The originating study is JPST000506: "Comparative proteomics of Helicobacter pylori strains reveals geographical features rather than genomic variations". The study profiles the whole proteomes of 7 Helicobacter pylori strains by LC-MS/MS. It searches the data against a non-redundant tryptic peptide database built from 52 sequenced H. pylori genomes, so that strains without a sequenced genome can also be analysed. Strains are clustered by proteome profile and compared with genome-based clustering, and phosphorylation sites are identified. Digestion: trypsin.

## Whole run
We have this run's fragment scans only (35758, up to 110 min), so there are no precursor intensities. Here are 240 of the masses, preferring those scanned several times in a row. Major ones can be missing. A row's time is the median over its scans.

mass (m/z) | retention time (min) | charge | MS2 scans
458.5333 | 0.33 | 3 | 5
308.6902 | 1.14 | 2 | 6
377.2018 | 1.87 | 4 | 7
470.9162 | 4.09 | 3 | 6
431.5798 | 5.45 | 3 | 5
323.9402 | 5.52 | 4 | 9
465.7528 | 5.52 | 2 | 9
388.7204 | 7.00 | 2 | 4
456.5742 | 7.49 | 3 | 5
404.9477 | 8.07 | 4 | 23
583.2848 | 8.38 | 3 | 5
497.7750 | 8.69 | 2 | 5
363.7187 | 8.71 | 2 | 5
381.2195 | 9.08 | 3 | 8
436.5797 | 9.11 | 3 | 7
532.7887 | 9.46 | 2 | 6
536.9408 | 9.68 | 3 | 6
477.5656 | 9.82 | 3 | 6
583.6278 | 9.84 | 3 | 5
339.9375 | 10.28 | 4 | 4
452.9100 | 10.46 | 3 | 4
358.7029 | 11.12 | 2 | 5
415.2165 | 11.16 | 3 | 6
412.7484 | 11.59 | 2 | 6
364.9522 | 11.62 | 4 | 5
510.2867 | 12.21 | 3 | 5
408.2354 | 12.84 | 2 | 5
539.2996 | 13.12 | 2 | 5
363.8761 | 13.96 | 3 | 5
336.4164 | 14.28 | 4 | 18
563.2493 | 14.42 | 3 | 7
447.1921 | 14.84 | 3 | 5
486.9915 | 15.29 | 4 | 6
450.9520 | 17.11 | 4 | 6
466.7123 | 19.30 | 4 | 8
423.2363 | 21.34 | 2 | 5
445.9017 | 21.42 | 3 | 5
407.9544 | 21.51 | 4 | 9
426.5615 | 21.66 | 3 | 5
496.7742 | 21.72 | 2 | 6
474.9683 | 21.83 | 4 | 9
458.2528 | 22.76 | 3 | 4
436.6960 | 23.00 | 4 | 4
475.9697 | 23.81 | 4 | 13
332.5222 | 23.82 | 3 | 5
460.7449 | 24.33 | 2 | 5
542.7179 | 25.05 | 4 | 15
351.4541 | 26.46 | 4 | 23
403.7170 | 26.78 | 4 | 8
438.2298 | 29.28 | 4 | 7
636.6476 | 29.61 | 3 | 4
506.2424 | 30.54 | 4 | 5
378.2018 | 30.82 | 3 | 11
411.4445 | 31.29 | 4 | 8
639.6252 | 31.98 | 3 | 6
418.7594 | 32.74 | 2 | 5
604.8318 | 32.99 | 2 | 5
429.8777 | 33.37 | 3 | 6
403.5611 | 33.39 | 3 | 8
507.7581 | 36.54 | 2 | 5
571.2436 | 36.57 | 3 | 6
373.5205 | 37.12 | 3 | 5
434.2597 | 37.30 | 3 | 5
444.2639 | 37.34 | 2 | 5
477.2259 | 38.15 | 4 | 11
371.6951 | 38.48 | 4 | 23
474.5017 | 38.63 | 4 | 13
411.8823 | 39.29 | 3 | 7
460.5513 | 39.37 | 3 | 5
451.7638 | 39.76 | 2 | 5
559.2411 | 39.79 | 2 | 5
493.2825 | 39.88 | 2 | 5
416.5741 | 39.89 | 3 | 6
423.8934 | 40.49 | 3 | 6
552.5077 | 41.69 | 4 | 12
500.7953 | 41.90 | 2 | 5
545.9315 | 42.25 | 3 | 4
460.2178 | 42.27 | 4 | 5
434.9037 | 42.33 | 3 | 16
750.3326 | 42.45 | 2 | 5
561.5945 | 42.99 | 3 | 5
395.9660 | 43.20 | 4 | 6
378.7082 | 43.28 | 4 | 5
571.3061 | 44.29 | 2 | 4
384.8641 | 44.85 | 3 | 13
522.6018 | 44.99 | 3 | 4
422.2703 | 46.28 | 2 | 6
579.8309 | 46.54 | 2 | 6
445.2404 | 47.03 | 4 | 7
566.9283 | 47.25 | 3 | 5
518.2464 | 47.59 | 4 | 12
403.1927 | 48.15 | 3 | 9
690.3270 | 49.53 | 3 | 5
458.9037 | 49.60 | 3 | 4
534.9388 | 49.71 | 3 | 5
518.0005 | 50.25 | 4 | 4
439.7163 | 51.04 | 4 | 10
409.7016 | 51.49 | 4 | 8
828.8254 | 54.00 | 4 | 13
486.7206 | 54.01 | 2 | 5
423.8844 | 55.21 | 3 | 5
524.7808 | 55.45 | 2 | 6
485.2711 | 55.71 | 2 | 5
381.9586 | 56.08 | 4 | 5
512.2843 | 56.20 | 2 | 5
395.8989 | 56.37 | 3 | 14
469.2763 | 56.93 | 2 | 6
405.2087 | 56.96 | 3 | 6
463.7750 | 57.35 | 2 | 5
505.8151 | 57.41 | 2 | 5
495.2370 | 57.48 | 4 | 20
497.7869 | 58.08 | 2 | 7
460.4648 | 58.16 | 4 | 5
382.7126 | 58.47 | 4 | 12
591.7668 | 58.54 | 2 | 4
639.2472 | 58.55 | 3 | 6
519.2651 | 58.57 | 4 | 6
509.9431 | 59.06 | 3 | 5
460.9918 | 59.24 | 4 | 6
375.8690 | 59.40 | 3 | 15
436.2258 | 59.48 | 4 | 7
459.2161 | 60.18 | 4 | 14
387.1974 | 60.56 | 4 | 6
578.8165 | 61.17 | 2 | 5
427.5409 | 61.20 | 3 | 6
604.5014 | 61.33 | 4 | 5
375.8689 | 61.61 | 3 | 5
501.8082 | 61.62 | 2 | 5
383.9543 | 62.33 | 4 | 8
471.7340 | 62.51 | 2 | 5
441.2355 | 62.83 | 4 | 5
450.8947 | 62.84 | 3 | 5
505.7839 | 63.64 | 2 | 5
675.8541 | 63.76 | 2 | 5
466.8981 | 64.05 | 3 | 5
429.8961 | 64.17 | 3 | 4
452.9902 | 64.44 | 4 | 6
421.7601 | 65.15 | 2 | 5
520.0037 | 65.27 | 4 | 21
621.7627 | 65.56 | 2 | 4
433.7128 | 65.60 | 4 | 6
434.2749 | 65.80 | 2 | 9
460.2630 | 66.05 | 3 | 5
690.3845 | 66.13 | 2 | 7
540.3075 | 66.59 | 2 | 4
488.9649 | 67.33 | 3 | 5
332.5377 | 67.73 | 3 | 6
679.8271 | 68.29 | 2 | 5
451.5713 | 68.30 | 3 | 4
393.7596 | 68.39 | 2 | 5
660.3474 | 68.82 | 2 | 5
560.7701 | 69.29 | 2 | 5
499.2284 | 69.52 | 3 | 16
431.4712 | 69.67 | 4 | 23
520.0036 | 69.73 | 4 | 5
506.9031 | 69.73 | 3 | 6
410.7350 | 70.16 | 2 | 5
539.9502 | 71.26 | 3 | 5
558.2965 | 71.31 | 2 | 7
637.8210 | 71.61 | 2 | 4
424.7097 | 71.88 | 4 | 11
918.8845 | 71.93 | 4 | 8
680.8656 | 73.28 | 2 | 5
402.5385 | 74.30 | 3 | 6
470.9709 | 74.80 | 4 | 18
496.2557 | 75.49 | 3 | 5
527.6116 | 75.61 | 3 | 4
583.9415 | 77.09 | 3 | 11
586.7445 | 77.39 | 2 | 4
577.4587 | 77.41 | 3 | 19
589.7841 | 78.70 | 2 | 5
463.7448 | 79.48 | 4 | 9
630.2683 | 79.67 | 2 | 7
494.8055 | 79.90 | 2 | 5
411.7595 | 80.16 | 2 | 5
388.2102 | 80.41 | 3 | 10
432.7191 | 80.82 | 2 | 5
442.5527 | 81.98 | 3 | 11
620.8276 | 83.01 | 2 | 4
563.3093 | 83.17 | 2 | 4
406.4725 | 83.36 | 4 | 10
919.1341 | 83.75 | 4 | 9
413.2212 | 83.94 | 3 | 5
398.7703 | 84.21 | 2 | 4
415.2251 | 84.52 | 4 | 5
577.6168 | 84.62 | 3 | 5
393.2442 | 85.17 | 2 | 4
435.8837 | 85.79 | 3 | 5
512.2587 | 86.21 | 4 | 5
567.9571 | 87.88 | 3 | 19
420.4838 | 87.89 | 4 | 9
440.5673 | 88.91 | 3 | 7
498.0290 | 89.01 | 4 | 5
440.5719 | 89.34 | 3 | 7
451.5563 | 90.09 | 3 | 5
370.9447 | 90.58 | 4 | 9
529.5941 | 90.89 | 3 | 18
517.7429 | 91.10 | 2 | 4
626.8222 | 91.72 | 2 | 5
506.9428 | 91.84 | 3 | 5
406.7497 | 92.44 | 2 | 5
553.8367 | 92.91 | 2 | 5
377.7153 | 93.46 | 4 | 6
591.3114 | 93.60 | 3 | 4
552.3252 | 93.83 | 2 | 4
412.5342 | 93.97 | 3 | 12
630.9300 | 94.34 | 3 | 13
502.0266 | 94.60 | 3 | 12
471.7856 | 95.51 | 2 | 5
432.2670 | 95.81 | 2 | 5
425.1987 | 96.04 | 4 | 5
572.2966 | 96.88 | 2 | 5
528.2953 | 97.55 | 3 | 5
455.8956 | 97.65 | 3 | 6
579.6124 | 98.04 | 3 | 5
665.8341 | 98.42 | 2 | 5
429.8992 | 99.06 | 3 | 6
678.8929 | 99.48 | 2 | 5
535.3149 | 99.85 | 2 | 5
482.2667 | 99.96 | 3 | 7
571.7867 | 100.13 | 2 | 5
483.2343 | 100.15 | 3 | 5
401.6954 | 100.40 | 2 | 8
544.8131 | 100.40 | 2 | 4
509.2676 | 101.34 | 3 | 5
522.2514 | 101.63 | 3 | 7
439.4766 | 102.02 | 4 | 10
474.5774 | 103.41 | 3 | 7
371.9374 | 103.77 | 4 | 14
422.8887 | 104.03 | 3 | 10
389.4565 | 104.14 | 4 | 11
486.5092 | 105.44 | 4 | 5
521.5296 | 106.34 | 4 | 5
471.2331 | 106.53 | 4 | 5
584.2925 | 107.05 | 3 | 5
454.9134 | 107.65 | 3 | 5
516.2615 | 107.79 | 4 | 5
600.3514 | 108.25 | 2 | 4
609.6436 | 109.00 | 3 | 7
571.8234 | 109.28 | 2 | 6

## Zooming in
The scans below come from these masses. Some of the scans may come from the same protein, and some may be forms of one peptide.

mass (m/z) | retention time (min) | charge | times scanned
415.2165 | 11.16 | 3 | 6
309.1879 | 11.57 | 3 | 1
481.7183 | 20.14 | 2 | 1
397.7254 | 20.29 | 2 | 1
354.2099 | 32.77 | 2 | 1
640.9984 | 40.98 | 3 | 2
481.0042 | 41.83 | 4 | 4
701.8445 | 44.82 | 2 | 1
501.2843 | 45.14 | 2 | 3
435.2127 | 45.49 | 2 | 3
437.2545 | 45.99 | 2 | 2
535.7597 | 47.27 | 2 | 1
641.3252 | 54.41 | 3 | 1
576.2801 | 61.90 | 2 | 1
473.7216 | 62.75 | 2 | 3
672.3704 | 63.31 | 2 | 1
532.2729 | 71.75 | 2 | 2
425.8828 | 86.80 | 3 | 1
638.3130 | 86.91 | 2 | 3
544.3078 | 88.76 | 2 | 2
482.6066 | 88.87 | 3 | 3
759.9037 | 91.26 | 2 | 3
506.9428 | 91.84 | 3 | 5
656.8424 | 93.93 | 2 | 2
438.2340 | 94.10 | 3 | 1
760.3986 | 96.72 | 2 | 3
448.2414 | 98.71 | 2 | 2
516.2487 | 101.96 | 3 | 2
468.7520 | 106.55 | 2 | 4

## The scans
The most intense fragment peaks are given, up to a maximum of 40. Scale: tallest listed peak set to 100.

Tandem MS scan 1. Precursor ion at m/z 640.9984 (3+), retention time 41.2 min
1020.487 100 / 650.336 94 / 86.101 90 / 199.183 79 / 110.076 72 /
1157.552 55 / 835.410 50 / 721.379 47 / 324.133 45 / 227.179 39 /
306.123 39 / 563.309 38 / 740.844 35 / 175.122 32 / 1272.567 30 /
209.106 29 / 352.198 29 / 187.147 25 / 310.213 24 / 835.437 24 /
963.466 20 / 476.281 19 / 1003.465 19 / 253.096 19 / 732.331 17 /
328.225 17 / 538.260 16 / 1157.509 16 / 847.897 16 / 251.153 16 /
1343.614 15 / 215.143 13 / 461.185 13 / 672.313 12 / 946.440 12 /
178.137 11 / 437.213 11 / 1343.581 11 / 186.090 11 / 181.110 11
Rank 1: ILTLHADHGQNASSTTVR
Confidence in the match: secure, 99%
From: Citrate synthase (gltA, Q9ZN37)
Matched peaks: 175.122: y1+, 199.183: a2+, 227.179: b2+, 310.213: b3-H2O+, 328.225: b3+, 437.213: internal LHAD, 461.185: internal HADH, 476.281: y4+, 563.309: y5+, 650.336: y6+, 672.313: y13++, 721.379: y7+, 732.331: y14-NH3++, 740.844: y14++, 835.437: y8+, 847.897: y16++, 946.440: y9-NH3+, 963.466: y9+, 1003.465: y10-NH3+, 1020.487: y10+, 1157.552: y11+, 1272.567: y12+, 1343.614: y13+

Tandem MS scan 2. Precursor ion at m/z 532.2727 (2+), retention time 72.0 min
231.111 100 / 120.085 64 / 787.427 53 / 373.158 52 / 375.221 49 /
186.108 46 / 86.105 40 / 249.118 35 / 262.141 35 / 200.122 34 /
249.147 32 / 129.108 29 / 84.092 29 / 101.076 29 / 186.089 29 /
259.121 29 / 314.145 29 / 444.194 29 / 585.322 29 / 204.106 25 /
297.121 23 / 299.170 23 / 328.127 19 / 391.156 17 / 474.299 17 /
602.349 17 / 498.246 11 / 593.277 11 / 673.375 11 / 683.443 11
Rank 1: EFNAQVIDK
Confidence in the match: secure, 99%
From: Isocitrate dehydrogenase [NADP] (icd, P56063)
Matched peaks: 249.118: a2+, 262.141: y2+, 299.170: internal AQV, 314.145: internal NAQ, 373.158: b3-H2O+, 375.221: y3+, 391.156: b3+, 444.194: b4-H2O+, 474.299: y4+, 585.322: y5-NH3+, 602.349: y5+, 673.375: y6+, 787.427: y7+

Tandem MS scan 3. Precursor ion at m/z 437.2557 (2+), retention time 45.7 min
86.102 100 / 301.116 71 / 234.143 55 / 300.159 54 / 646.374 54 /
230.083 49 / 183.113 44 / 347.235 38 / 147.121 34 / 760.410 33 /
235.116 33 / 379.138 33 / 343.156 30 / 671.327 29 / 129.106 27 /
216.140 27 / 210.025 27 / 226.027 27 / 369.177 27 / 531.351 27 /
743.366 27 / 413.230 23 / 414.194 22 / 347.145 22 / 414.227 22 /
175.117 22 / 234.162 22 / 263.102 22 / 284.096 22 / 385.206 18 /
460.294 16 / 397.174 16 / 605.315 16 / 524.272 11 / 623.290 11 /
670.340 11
Rank 1: LNDALISK
Confidence in the match: secure, 99%
From: Glycerol-3-phosphate dehydrogenase [NAD(P)+] (gpsA, O25614)
Matched peaks: 234.143: y2+, 343.156: b3+, 347.235: y3+, 397.174: b4-NH3+, 414.194: b4+, 531.351: y5+, 646.374: y6+, 760.410: y7+

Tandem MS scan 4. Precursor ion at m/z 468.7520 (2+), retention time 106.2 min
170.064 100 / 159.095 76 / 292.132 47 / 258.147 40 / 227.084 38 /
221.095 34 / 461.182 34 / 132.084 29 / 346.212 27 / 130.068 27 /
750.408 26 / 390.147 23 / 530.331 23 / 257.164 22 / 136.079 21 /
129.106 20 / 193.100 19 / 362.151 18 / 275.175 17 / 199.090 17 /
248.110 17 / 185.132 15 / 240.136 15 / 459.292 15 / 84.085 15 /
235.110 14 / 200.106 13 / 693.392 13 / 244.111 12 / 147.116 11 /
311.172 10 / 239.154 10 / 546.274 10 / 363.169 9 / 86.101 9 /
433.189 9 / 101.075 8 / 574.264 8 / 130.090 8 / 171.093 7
Rank 1: WGYALAQK
Confidence in the match: secure, 99%
From: Isocitrate dehydrogenase [NADP] (icd, P56063)
Matched peaks: 244.111: b2+, 257.164: y2-H2O+, 258.147: y2-NH3+, 275.175: y2+, 346.212: y3+, 459.292: y4+, 530.331: y5+, 693.392: y6+, 750.408: y7+

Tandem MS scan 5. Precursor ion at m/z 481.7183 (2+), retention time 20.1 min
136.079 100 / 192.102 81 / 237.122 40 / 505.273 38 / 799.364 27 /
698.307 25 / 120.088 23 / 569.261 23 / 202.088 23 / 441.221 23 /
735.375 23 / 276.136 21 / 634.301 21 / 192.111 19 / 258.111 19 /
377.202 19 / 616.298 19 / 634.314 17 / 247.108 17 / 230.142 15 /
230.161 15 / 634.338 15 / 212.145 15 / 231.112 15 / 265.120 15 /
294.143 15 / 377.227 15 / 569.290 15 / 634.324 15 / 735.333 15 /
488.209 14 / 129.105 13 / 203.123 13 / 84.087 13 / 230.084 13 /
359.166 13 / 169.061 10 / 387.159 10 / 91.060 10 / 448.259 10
Rank 1: YTEGAFM[Oxidation]K
Confidence in the match: secure, 98%
From: Isocitrate dehydrogenase [NADP] (icd, P56063)
Matched peaks: 136.079: imm Y, 237.122: a2+, 247.108: b2-H2O+, 265.120: b2+, 276.136: y2-H2O+, 294.143: y2+, 441.221: y3+, 505.273: y5-CH4SO+, 634.314: y6-CH4SO+, 698.307: y6+, 799.364: y7+

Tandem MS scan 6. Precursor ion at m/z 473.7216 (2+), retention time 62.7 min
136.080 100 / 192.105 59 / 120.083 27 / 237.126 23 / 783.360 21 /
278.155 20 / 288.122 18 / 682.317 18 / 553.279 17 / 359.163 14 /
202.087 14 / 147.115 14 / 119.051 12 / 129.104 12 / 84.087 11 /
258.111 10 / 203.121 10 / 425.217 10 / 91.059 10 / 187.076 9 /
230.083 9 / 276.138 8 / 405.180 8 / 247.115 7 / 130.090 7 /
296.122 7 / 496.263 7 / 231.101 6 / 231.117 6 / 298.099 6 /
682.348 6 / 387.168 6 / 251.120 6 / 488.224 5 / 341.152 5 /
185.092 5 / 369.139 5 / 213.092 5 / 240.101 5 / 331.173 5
Compared with scan 5, this peptide measures about 15.99 Da lighter. Moved by the same mass: that scan's y2+ to 278.155, y3+ to 425.217, y6+ to 682.317, y7+ to 783.360.
Rank 1: YTEGAFMK
Confidence in the match: secure, 99%
From: Isocitrate dehydrogenase [NADP] (icd, P56063)
Matched peaks: 120.083: imm F, 147.115: y1+, 237.126: a2+, 278.155: y2+, 425.217: y3+, 496.263: y4+, 553.279: y5+, 682.317: y6+, 783.360: y7+

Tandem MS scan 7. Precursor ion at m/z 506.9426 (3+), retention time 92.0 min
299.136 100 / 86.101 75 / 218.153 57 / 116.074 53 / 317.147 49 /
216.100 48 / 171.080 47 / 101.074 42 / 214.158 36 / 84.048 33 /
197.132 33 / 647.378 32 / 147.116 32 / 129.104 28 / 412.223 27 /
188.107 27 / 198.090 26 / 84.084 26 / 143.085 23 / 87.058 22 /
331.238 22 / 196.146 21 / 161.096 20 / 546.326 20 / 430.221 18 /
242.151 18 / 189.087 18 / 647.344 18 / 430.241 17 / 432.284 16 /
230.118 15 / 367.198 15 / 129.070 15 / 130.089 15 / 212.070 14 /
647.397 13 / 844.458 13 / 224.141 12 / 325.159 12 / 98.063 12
Rank 1: STQLLNNTTNTLAK
Confidence in the match: secure, 99%
From: Adhesin (alpB, A0PAR3)
Matched peaks: 129.104: y1-H2O+, 130.089: y1-NH3+, 147.116: y1+, 171.080: b2-H2O+, 189.087: b2+, 218.153: y2+, 299.136: b3-H2O+, 317.147: b3+, 331.238: y3+, 412.223: b4-H2O+, 430.221: b4+, 432.284: y4+, 546.326: y5+, 647.378: y6+, 844.458: y8-H2O+

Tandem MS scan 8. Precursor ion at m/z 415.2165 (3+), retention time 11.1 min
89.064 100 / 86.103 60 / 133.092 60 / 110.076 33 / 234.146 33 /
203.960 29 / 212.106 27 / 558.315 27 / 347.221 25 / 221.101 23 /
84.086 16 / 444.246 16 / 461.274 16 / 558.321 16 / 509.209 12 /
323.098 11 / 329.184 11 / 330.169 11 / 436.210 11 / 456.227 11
Rank 1: ESLQNNPNLSK
Confidence in the match: probable, 90%
From: Hydrogenase/urease maturation factor HypB (hypB, Q9ZKU8)
Matched peaks: 234.146: y2+, 330.169: b3+, 444.246: y4-NH3+, 461.274: y4+, 558.321: y5+

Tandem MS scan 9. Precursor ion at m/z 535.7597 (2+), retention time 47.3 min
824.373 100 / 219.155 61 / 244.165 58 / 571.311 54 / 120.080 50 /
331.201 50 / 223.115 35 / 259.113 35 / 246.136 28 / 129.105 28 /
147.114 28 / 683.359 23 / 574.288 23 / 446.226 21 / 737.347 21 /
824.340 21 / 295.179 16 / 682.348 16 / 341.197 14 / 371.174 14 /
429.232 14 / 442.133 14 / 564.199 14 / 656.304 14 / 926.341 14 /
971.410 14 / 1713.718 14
Rank 1: VFSYQDSPK
Confidence in the match: secure, 99%
From: Lipopolysaccharide heptosyltransferase 1 (BB468_05305, A0A2A6TAP5)
Matched peaks: 120.080: imm F, 147.114: y1+, 244.165: y2+, 331.201: y3+, 446.226: y4+, 574.288: y5+, 737.347: y6+, 824.373: y7+

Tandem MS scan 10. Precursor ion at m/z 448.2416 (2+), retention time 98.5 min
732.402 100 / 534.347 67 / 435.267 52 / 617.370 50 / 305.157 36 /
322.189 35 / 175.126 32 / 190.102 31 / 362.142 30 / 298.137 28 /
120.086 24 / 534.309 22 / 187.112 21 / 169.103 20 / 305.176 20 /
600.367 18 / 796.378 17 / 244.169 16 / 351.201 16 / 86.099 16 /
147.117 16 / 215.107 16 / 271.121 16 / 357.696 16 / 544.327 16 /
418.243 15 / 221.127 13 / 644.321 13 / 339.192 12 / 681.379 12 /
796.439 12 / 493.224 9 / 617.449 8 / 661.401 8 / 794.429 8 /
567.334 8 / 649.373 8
Rank 1: VDM[Oxidation]VIFR
Confidence in the match: secure, 98%
From: Isocitrate dehydrogenase [NADP] (icd, P56063)
Matched peaks: 86.099: imm L/I, 187.112: a2+, 215.107: b2+, 305.157: y2-NH3+, 322.189: y2+, 362.142: b3+, 418.243: y3-NH3+, 435.267: y3+, 534.347: y4+, 681.379: y5+

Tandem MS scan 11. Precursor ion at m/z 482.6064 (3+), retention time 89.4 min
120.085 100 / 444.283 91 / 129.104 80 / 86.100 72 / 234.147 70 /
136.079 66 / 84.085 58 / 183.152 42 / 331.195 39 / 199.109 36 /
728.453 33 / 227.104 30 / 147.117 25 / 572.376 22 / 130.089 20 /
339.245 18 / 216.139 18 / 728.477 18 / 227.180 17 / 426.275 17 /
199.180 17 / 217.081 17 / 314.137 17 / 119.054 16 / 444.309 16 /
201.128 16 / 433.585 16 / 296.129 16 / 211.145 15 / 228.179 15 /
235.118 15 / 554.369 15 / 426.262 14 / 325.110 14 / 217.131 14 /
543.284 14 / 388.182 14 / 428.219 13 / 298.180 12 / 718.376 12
Rank 1: FPESSGIGVKPISK
Confidence in the match: favoured, 80%
Next best: FPESSGVGIKPISK (outside chance, 5%)
Different peptides fit this precursor.
From: Isocitrate dehydrogenase [NADP] (icd, P56063), if the peptide is right
Matched peaks under the best match: 130.089: y1-NH3+, 217.131: a2+, 234.147: y2+, 314.137: internal PES, 426.275: y4-H2O+, 433.585: y13+++, 444.283: y4+, 554.369: y5-H2O+, 572.376: y5+, 728.477: y7+

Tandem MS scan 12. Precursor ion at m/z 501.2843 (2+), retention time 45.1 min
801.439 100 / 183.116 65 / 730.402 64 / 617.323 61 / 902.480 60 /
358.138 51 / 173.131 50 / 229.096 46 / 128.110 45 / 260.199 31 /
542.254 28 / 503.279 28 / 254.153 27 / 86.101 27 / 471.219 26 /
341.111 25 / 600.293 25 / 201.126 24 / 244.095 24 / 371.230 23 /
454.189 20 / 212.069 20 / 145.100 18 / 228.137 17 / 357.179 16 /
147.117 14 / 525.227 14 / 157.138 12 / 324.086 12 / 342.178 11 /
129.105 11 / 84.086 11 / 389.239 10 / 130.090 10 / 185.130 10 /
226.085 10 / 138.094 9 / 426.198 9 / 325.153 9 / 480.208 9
Rank 1: VTALNNELK
Confidence in the match: secure, 99%
From: Adhesin (alpB, A0PAR3)
Matched peaks: 173.131: a2+, 183.116: b2-H2O+, 201.126: b2+, 254.153: b3-H2O+, 260.199: y2+, 342.178: internal LNN, 371.230: y3-H2O+, 389.239: y3+, 471.219: internal LNNE, 503.279: y4+, 600.293: y5-NH3+, 617.323: y5+, 730.402: y6+, 801.439: y7+, 902.480: y8+

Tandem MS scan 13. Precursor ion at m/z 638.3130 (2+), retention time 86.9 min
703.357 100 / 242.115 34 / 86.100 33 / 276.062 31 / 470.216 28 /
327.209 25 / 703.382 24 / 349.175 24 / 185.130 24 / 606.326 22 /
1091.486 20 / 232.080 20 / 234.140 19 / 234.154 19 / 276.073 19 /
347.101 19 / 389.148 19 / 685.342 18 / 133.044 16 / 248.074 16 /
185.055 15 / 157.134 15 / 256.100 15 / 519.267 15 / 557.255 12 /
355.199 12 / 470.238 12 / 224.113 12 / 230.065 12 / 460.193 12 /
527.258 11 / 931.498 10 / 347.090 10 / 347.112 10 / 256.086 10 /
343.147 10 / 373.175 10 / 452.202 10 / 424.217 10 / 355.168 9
Rank 1: IAC[Carbamidomethyl]DIPSGIDSK
Confidence in the match: secure, 99%
From: Bifunctional NAD(P)H-hydrate repair enzyme Nnr (nnr, P56176)
Matched peaks: 133.044: imm C(cam), 157.134: a2+, 185.130: b2+, 234.140: y2+, 347.101: internal AC[Carbamidomethyl]D, 349.175: y3+, 389.148: internal C[Carbamidomethyl]DI, 460.193: b4+, 519.267: y5+, 557.255: internal PSGIDS, 685.342: y7-H2O+, 703.357: y7+, 1091.486: y10+

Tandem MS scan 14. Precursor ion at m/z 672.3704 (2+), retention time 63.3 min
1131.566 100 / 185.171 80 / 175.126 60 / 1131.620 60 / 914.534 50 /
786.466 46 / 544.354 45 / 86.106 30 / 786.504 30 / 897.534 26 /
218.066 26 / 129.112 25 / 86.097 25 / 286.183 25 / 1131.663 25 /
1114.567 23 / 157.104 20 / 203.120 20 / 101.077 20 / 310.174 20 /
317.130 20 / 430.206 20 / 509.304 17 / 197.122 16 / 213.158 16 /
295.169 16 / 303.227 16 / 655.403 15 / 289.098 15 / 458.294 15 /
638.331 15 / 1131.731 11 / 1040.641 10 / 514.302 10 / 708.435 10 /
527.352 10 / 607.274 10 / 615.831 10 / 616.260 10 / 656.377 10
Rank 1: LVGC[Carbamidomethyl]QIEQIKR
Confidence in the match: probable, 90%
From: Uncharacterized protein (HPKE_11170, A0A7G1HNH2)
Matched peaks: 86.097: imm L/I, 129.112: imm R, 213.158: b2+, 286.183: y2-NH3+, 430.206: b4+, 544.354: y4+, 615.831: y10++, 914.534: y7+, 1114.567: y9-NH3+

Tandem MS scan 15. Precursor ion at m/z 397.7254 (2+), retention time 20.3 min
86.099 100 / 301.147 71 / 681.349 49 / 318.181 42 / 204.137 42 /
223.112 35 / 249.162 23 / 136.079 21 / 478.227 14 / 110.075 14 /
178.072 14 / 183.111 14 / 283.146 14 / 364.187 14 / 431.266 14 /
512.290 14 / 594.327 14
Rank 1: ISYINGK
Confidence in the match: secure, 99%
From: Citrate synthase (gltA, Q9ZN37)
Matched peaks: 86.099: imm L/I, 136.079: imm Y, 183.111: b2-H2O+, 204.137: y2+, 301.147: y3-NH3+, 318.181: y3+, 364.187: b3+, 431.266: y4+, 594.327: y5+, 681.349: y6+

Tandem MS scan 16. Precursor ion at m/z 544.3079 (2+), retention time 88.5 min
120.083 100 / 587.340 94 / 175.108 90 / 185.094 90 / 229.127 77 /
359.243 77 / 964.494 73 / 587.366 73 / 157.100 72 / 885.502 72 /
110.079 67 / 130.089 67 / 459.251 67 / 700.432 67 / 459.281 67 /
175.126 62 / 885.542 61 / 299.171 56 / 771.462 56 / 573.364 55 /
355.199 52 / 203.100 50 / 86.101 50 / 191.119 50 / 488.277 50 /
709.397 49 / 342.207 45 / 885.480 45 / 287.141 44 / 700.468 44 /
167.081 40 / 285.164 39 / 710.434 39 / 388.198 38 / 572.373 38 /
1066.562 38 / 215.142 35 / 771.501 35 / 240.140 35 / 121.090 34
Rank 1: TTNAIVEIAR
Confidence in the match: secure, 99%
From: Glycerol-3-phosphate dehydrogenase [NAD(P)+] (gpsA, O25614)
Matched peaks: 175.108: a2+, 185.094: b2-H2O+, 203.100: b2+, 229.127: y2-NH3+, 342.207: y6-NH3++, 359.243: y3+, 488.277: y4+, 587.340: y5+, 700.432: y6+, 771.462: y7+, 885.502: y8+

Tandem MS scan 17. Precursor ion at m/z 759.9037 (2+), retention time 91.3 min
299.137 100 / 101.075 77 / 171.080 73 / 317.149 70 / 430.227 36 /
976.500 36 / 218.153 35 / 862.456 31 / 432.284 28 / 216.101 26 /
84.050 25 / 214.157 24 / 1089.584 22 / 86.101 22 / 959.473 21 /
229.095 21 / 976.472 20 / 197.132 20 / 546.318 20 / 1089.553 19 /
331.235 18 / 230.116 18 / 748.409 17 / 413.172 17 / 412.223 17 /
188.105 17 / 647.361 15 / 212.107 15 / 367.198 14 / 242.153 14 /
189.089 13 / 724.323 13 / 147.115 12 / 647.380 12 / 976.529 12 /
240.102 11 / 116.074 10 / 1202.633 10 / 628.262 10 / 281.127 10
The same neutral mass as scan 7, at another charge. The peaks in common include that scan's b3+, b4+, y1+, y2+, y3+, y4+, y5+ and y6+.
Rank 1: STQLLNNTTNTLAK
Confidence in the match: secure, 99%
From: Adhesin (alpB, A0PAR3)
Matched peaks: 147.115: y1+, 188.105: internal NT-CO, 189.089: b2+, 214.157: internal QL-CO, 216.101: internal NT, 218.153: y2+, 229.095: internal NN, 230.116: internal TQ, 242.153: internal QL, 299.137: b3-H2O+, 317.149: b3+, 331.235: y3+, 412.223: b4-H2O+, 430.227: b4+, 432.284: y4+, 546.318: y5+, 647.380: y6+, 748.409: y7+, 862.456: y8+, 959.473: y9-NH3+, 976.500: y9+, 1089.584: y10+

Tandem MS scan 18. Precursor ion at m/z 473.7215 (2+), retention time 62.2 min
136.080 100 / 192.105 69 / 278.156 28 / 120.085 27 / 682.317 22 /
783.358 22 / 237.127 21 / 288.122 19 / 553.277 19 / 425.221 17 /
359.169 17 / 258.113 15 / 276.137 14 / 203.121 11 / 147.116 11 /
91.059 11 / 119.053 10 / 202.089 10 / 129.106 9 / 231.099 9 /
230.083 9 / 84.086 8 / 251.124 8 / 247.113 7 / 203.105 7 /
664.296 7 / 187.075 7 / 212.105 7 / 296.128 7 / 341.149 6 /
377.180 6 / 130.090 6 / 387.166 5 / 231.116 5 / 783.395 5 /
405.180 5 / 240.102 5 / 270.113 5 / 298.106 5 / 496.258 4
The same precursor as scan 6. Shared peaks include that scan's y2+, y3+, y4+, y5+, y6+ and y7+.
Rank 1: YTEGAFMK
Confidence in the match: secure, 99%
From: Isocitrate dehydrogenase [NADP] (icd, P56063)
Matched peaks: 237.127: a2+, 278.156: y2+, 425.221: y3+, 496.258: y4+, 553.277: y5+, 682.317: y6+, 783.358: y7+

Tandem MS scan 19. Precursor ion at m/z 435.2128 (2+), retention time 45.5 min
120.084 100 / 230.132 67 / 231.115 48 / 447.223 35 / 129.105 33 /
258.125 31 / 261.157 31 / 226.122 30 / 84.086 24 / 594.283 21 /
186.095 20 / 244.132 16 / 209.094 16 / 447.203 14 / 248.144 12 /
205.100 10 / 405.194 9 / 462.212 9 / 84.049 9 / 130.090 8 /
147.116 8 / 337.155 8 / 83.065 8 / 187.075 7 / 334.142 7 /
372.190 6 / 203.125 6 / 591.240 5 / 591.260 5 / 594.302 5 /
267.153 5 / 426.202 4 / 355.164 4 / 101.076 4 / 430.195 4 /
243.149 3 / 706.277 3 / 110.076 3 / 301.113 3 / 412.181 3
Rank 1: QFFGENK
Confidence in the match: secure, 98%
From: Adhesin (alpB, A0PAR3)
Matched peaks: 244.132: y2-NH3+, 248.144: a2+, 258.125: b2-H2O+, 261.157: y2+, 301.113: internal GEN, 334.142: internal FGE, 372.190: y3-H2O+, 405.194: b3-H2O+, 426.202: precursor-H2O++, 430.195: y4-NH3+, 447.223: y4+, 462.212: b4-H2O+, 591.260: b5-H2O+, 594.283: y5+, 706.277: b6-NH3+

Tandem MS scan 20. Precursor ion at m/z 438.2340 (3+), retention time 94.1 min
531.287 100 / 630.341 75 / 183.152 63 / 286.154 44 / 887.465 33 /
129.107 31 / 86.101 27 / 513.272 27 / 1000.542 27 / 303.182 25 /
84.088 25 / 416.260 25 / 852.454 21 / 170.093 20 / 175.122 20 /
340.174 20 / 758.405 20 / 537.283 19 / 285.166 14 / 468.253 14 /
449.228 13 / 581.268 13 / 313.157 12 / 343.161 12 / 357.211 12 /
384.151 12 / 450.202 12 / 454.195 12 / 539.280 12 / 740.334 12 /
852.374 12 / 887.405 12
Rank 1: GSAPIEQVDLQR
Confidence in the match: secure, 99%
From: Glycerol-3-phosphate dehydrogenase [NAD(P)+] (gpsA, O25614)
Matched peaks: 175.122: y1+, 285.166: y2-H2O+, 286.154: y2-NH3+, 303.182: y2+, 343.161: internal QVD, 416.260: y3+, 513.272: y4-H2O+, 531.287: y4+, 758.405: y6+, 887.465: y7+, 1000.542: y8+

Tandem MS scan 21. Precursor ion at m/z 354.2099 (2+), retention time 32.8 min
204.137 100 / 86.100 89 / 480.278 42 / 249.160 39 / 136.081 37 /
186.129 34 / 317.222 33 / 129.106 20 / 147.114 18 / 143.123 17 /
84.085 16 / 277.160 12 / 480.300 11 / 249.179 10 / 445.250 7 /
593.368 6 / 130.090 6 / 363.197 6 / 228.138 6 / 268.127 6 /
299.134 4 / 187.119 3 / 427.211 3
Rank 1: GGIYIGK
Confidence in the match: secure, 99%
From: Enolase (eno, P48285)
Matched peaks: 147.114: y1+, 204.137: y2+, 228.138: b3+, 317.222: y3+, 480.278: y4+, 593.368: y5+

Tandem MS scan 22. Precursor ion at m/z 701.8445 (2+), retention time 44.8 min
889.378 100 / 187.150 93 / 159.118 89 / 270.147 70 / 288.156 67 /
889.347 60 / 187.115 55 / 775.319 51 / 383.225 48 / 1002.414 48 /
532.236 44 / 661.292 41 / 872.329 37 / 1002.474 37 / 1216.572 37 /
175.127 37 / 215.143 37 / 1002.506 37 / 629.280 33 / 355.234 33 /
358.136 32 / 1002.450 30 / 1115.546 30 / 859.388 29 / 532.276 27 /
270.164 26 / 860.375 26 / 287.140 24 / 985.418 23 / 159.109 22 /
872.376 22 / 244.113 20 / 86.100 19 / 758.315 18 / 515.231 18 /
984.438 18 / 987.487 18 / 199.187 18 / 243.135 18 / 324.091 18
Rank 1: SVTLINNENNER
Confidence in the match: secure, 99%
From: a variant or close relative of Citrate synthase (gltA, Q9ZN37)
Matched peaks: 270.147: b3-H2O+, 288.156: b3+, 358.136: internal NNE, 661.292: y5+, 758.315: y6-NH3+, 889.378: y7+, 1115.546: y9+

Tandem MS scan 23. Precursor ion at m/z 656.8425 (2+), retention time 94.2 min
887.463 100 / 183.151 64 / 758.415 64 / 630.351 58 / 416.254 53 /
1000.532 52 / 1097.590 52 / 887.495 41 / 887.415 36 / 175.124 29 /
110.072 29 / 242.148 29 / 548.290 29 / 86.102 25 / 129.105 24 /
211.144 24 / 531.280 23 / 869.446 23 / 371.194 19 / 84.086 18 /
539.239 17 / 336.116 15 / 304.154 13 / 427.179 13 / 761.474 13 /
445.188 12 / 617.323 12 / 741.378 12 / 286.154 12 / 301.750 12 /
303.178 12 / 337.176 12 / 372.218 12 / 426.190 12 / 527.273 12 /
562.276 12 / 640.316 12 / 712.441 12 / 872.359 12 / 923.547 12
Same neutral mass as scan 20, at another charge and at about the same time. The peaks in common include that scan's y2+, y3+, y4+, y6+, y7+ and y8+.
Rank 1: GSAPIEQVDLQR
Confidence in the match: secure, 99%
From: Glycerol-3-phosphate dehydrogenase [NAD(P)+] (gpsA, O25614)
Matched peaks: 211.144: internal PI, 242.148: internal LQ, 286.154: y2-NH3+, 303.178: y2+, 371.194: y6-NH3++, 416.254: y3+, 531.280: y4+, 630.351: y5+, 741.378: y6-NH3+, 758.415: y6+, 869.446: y7-H2O+, 887.463: y7+, 1000.532: y8+, 1097.590: y9+

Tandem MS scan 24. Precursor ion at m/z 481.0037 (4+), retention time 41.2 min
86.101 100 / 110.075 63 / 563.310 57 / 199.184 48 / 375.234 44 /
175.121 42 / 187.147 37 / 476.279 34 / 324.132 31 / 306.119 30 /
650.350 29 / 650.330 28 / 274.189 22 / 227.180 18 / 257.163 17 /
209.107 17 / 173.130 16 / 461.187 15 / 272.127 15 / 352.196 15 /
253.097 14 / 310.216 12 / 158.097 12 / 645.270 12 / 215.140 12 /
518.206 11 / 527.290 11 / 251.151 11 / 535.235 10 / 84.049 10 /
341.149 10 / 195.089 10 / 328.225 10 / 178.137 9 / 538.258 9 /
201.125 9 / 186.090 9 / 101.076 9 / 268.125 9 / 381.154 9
Same neutral mass as scan 1, in a different charge state and at about the same time. The peaks in common include scan 1's b2+, b3+, y1+, y4+, y5+ and y6+.
Rank 1: ILTLHADHGQNASSTTVR
Confidence in the match: probable, 90%
From: Citrate synthase (gltA, Q9ZN37)
Matched peaks: 175.121: y1+, 199.184: a2+, 227.180: b2+, 257.163: y2-NH3+, 274.189: y2+, 310.216: b3-H2O+, 324.132: internal HAD, 328.225: b3+, 352.196: y7-H2O++, 375.234: y3+, 381.154: internal ADHG, 476.279: y4+, 563.310: y5+, 650.350: y6+

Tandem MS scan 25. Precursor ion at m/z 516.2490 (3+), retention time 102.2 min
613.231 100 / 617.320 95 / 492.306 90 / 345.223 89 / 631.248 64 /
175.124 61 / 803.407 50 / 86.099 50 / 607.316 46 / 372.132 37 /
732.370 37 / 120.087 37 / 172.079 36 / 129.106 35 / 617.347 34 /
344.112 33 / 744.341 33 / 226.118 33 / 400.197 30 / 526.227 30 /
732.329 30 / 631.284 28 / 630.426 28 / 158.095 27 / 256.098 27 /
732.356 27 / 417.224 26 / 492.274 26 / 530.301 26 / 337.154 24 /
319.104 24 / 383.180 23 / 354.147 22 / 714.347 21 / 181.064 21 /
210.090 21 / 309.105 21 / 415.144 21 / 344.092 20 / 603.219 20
Rank 1: not identified

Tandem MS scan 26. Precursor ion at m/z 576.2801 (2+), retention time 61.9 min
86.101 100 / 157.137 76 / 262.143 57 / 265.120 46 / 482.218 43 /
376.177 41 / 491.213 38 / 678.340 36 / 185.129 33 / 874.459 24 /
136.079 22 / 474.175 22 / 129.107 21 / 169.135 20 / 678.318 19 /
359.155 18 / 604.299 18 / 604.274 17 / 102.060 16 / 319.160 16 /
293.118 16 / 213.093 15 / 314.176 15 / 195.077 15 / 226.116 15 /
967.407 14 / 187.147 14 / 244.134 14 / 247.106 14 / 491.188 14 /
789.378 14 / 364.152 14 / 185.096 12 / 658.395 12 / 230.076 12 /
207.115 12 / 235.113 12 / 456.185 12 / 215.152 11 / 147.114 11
Rank 1: AIEYAIDNDK
Confidence in the match: secure, 99%
From: Isocitrate dehydrogenase [NADP] (icd, P56063)
Matched peaks: 136.079: imm Y, 147.114: y1+, 157.137: a2+, 185.129: b2+, 244.134: y2-H2O+, 262.143: y2+, 314.176: b3+, 359.155: y3-NH3+, 364.152: internal EYA, 376.177: y3+, 491.213: y4+, 604.299: y5+

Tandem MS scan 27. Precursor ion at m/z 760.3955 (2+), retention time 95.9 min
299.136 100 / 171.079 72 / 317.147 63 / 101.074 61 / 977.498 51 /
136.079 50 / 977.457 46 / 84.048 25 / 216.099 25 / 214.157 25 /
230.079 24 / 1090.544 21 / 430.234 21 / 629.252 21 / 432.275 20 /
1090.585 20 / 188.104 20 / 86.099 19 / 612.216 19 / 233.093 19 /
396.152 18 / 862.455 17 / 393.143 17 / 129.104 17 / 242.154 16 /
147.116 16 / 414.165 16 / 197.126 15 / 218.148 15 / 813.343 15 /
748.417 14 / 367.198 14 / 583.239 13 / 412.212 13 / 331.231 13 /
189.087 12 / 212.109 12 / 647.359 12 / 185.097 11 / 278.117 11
Compared with scan 7, this peptide measures about 0.97 Da heavier. Recurring here: that scan's b2+, b3+, y2+, y3+ and y4+.
Rank 1: STQLLN[Deamidated]NTTNTLAK
Confidence in the match: probable, 90%
Next best: STQLLNN[Deamidated]TTNTLAK (outside chance, 5%)
The peaks do not settle the modification site.
From: Adhesin (alpB, A0PAR3)
Matched peaks under the best match: 86.099: imm L/I, 171.079: b2-H2O+, 188.104: internal NT-CO, 189.087: b2+, 216.099: internal NT, 218.148: y2+, 230.079: internal N[Deamidated]N, 299.136: b3-H2O+, 317.147: b3+, 331.231: y3+, 412.212: b4-H2O+, 430.234: b4+, 432.275: y4+, 748.417: y7+, 862.455: y8+, 977.498: y9+, 1090.585: y10+

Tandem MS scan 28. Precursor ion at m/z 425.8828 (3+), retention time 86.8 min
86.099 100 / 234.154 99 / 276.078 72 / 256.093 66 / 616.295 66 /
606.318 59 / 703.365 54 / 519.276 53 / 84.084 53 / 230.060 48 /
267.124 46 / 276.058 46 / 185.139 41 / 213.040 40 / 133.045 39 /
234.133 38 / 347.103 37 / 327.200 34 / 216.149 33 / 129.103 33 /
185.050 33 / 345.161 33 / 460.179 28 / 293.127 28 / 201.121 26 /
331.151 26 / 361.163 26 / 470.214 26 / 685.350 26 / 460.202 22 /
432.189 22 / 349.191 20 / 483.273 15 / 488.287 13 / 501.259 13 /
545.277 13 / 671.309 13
Rank 1: IAC[Carbamidomethyl]DIPSGIDSK
Confidence in the match: probable, 90%
From: Bifunctional NAD(P)H-hydrate repair enzyme Nnr (nnr, P56176)
Matched peaks: 86.099: imm L/I, 129.103: y1-H2O+, 133.045: imm C(cam), 345.161: b3+, 347.103: internal AC[Carbamidomethyl]D, 460.179: b4+, 501.259: y5-H2O+, 519.276: y5+, 606.318: y6+, 685.350: y7-H2O+, 703.365: y7+

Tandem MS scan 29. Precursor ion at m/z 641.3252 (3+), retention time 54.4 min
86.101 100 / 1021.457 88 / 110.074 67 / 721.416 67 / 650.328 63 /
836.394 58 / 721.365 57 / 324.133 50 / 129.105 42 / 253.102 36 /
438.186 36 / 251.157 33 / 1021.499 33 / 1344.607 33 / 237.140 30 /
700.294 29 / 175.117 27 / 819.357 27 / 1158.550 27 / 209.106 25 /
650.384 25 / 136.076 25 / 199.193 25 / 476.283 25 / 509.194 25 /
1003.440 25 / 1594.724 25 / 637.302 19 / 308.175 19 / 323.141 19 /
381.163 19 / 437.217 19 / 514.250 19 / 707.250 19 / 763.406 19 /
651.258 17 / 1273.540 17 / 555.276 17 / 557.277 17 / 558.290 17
Rank 1: ILTLHADHGQN[Deamidated]ASSTTVR
Confidence in the match: uncertain, 45%
Next best: ILTLHADHGQ[Deamidated]NASSTTVR (outside chance, 25%)
The peaks do not settle the modification site.
From: Citrate synthase (gltA, Q9ZN37), if the peptide is right
Matched peaks under the best match: 110.074: imm H, 175.117: y1+, 476.283: y4+, 637.302: y12++, 1021.499: y10+, 1158.550: y11+, 1344.607: y13+

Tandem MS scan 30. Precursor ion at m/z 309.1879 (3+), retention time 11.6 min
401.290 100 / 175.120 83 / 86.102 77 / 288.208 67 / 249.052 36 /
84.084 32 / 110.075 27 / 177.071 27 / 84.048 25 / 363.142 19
Rank 1: NELAPLIR
Confidence in the match: probable, 90%
From: KAP NTPase domain-containing protein (HPATCC43504_00866, A0AAD1G3I9)
Matched peaks: 175.120: y1+, 288.208: y2+, 401.290: y3+

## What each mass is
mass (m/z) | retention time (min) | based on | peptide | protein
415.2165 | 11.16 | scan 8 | ESLQNNPNLSK | hypB
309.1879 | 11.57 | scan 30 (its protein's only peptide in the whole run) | NELAPLIR | KAP NTPase domain-containing protein (A0AAD1G3I9) (rests on one peptide)
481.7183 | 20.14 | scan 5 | YTEGAFM[Oxidation]K | icd
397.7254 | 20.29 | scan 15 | ISYINGK | gltA
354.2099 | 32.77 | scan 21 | GGIYIGK | eno
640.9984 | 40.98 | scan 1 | ILTLHADHGQNASSTTVR | gltA
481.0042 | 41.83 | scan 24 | ILTLHADHGQNASSTTVR | gltA
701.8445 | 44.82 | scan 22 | SVTLINNENNER | a variant or close relative of gltA
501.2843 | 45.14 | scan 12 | VTALNNELK | alpB
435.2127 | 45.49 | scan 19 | QFFGENK | alpB
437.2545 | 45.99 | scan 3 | LNDALISK | gpsA
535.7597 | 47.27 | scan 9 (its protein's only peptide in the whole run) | VFSYQDSPK | Lipopolysaccharide heptosyltransferase 1 (A0A2A6TAP5) (rests on one peptide)
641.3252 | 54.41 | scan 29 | ILTLHADHGQN[Deamidated]ASSTTVR (only a guess) | gltA, if the peptide is right
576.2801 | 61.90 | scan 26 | AIEYAIDNDK | icd
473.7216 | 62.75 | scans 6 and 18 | YTEGAFMK | icd
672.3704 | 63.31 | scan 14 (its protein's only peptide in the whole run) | LVGC[Carbamidomethyl]QIEQIKR | Uncharacterized protein (A0A7G1HNH2) (rests on one peptide)
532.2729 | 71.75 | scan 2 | EFNAQVIDK | icd
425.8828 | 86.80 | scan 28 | IAC[Carbamidomethyl]DIPSGIDSK | nnr
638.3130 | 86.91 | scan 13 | IAC[Carbamidomethyl]DIPSGIDSK | nnr
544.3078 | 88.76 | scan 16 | TTNAIVEIAR | gpsA
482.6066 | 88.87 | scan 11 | FPESSGIGVKPISK (uncertain) | icd, if the peptide is right
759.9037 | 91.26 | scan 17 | STQLLNNTTNTLAK | alpB
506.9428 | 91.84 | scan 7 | STQLLNNTTNTLAK | alpB
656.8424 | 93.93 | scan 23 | GSAPIEQVDLQR | gpsA
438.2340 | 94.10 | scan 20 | GSAPIEQVDLQR | gpsA
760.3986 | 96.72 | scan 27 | STQLLN[Deamidated]NTTNTLAK (site uncertain) | alpB
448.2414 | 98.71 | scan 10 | VDM[Oxidation]VIFR | icd
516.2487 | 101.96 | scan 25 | unknown | -
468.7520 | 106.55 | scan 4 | WGYALAQK | icd

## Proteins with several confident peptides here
- Scans 1, 15, 22 and 24: 3 peptides of Citrate synthase (gltA, Q9ZN37) or of its close relatives. Scan 29 may belong here too.
- Scans 2, 4, 5, 6, 10, 18 and 26: 5 peptides of Isocitrate dehydrogenase [NADP] (icd, P56063). These scans cover residues 156-162, 222-231 and 245-269 of its 425 residues. Scan 11 may belong here too.
- Scans 3, 16, 20 and 23: 3 peptides of Glycerol-3-phosphate dehydrogenase [NAD(P)+] (gpsA, O25614). These scans cover residues 40-59 and 271-280 of its 312 residues.
- Scans 7, 12, 17, 19 and 27: 3 peptides of Adhesin (alpB, A0PAR3). These scans cover residues 321-343 and 373-379 of its 528 residues.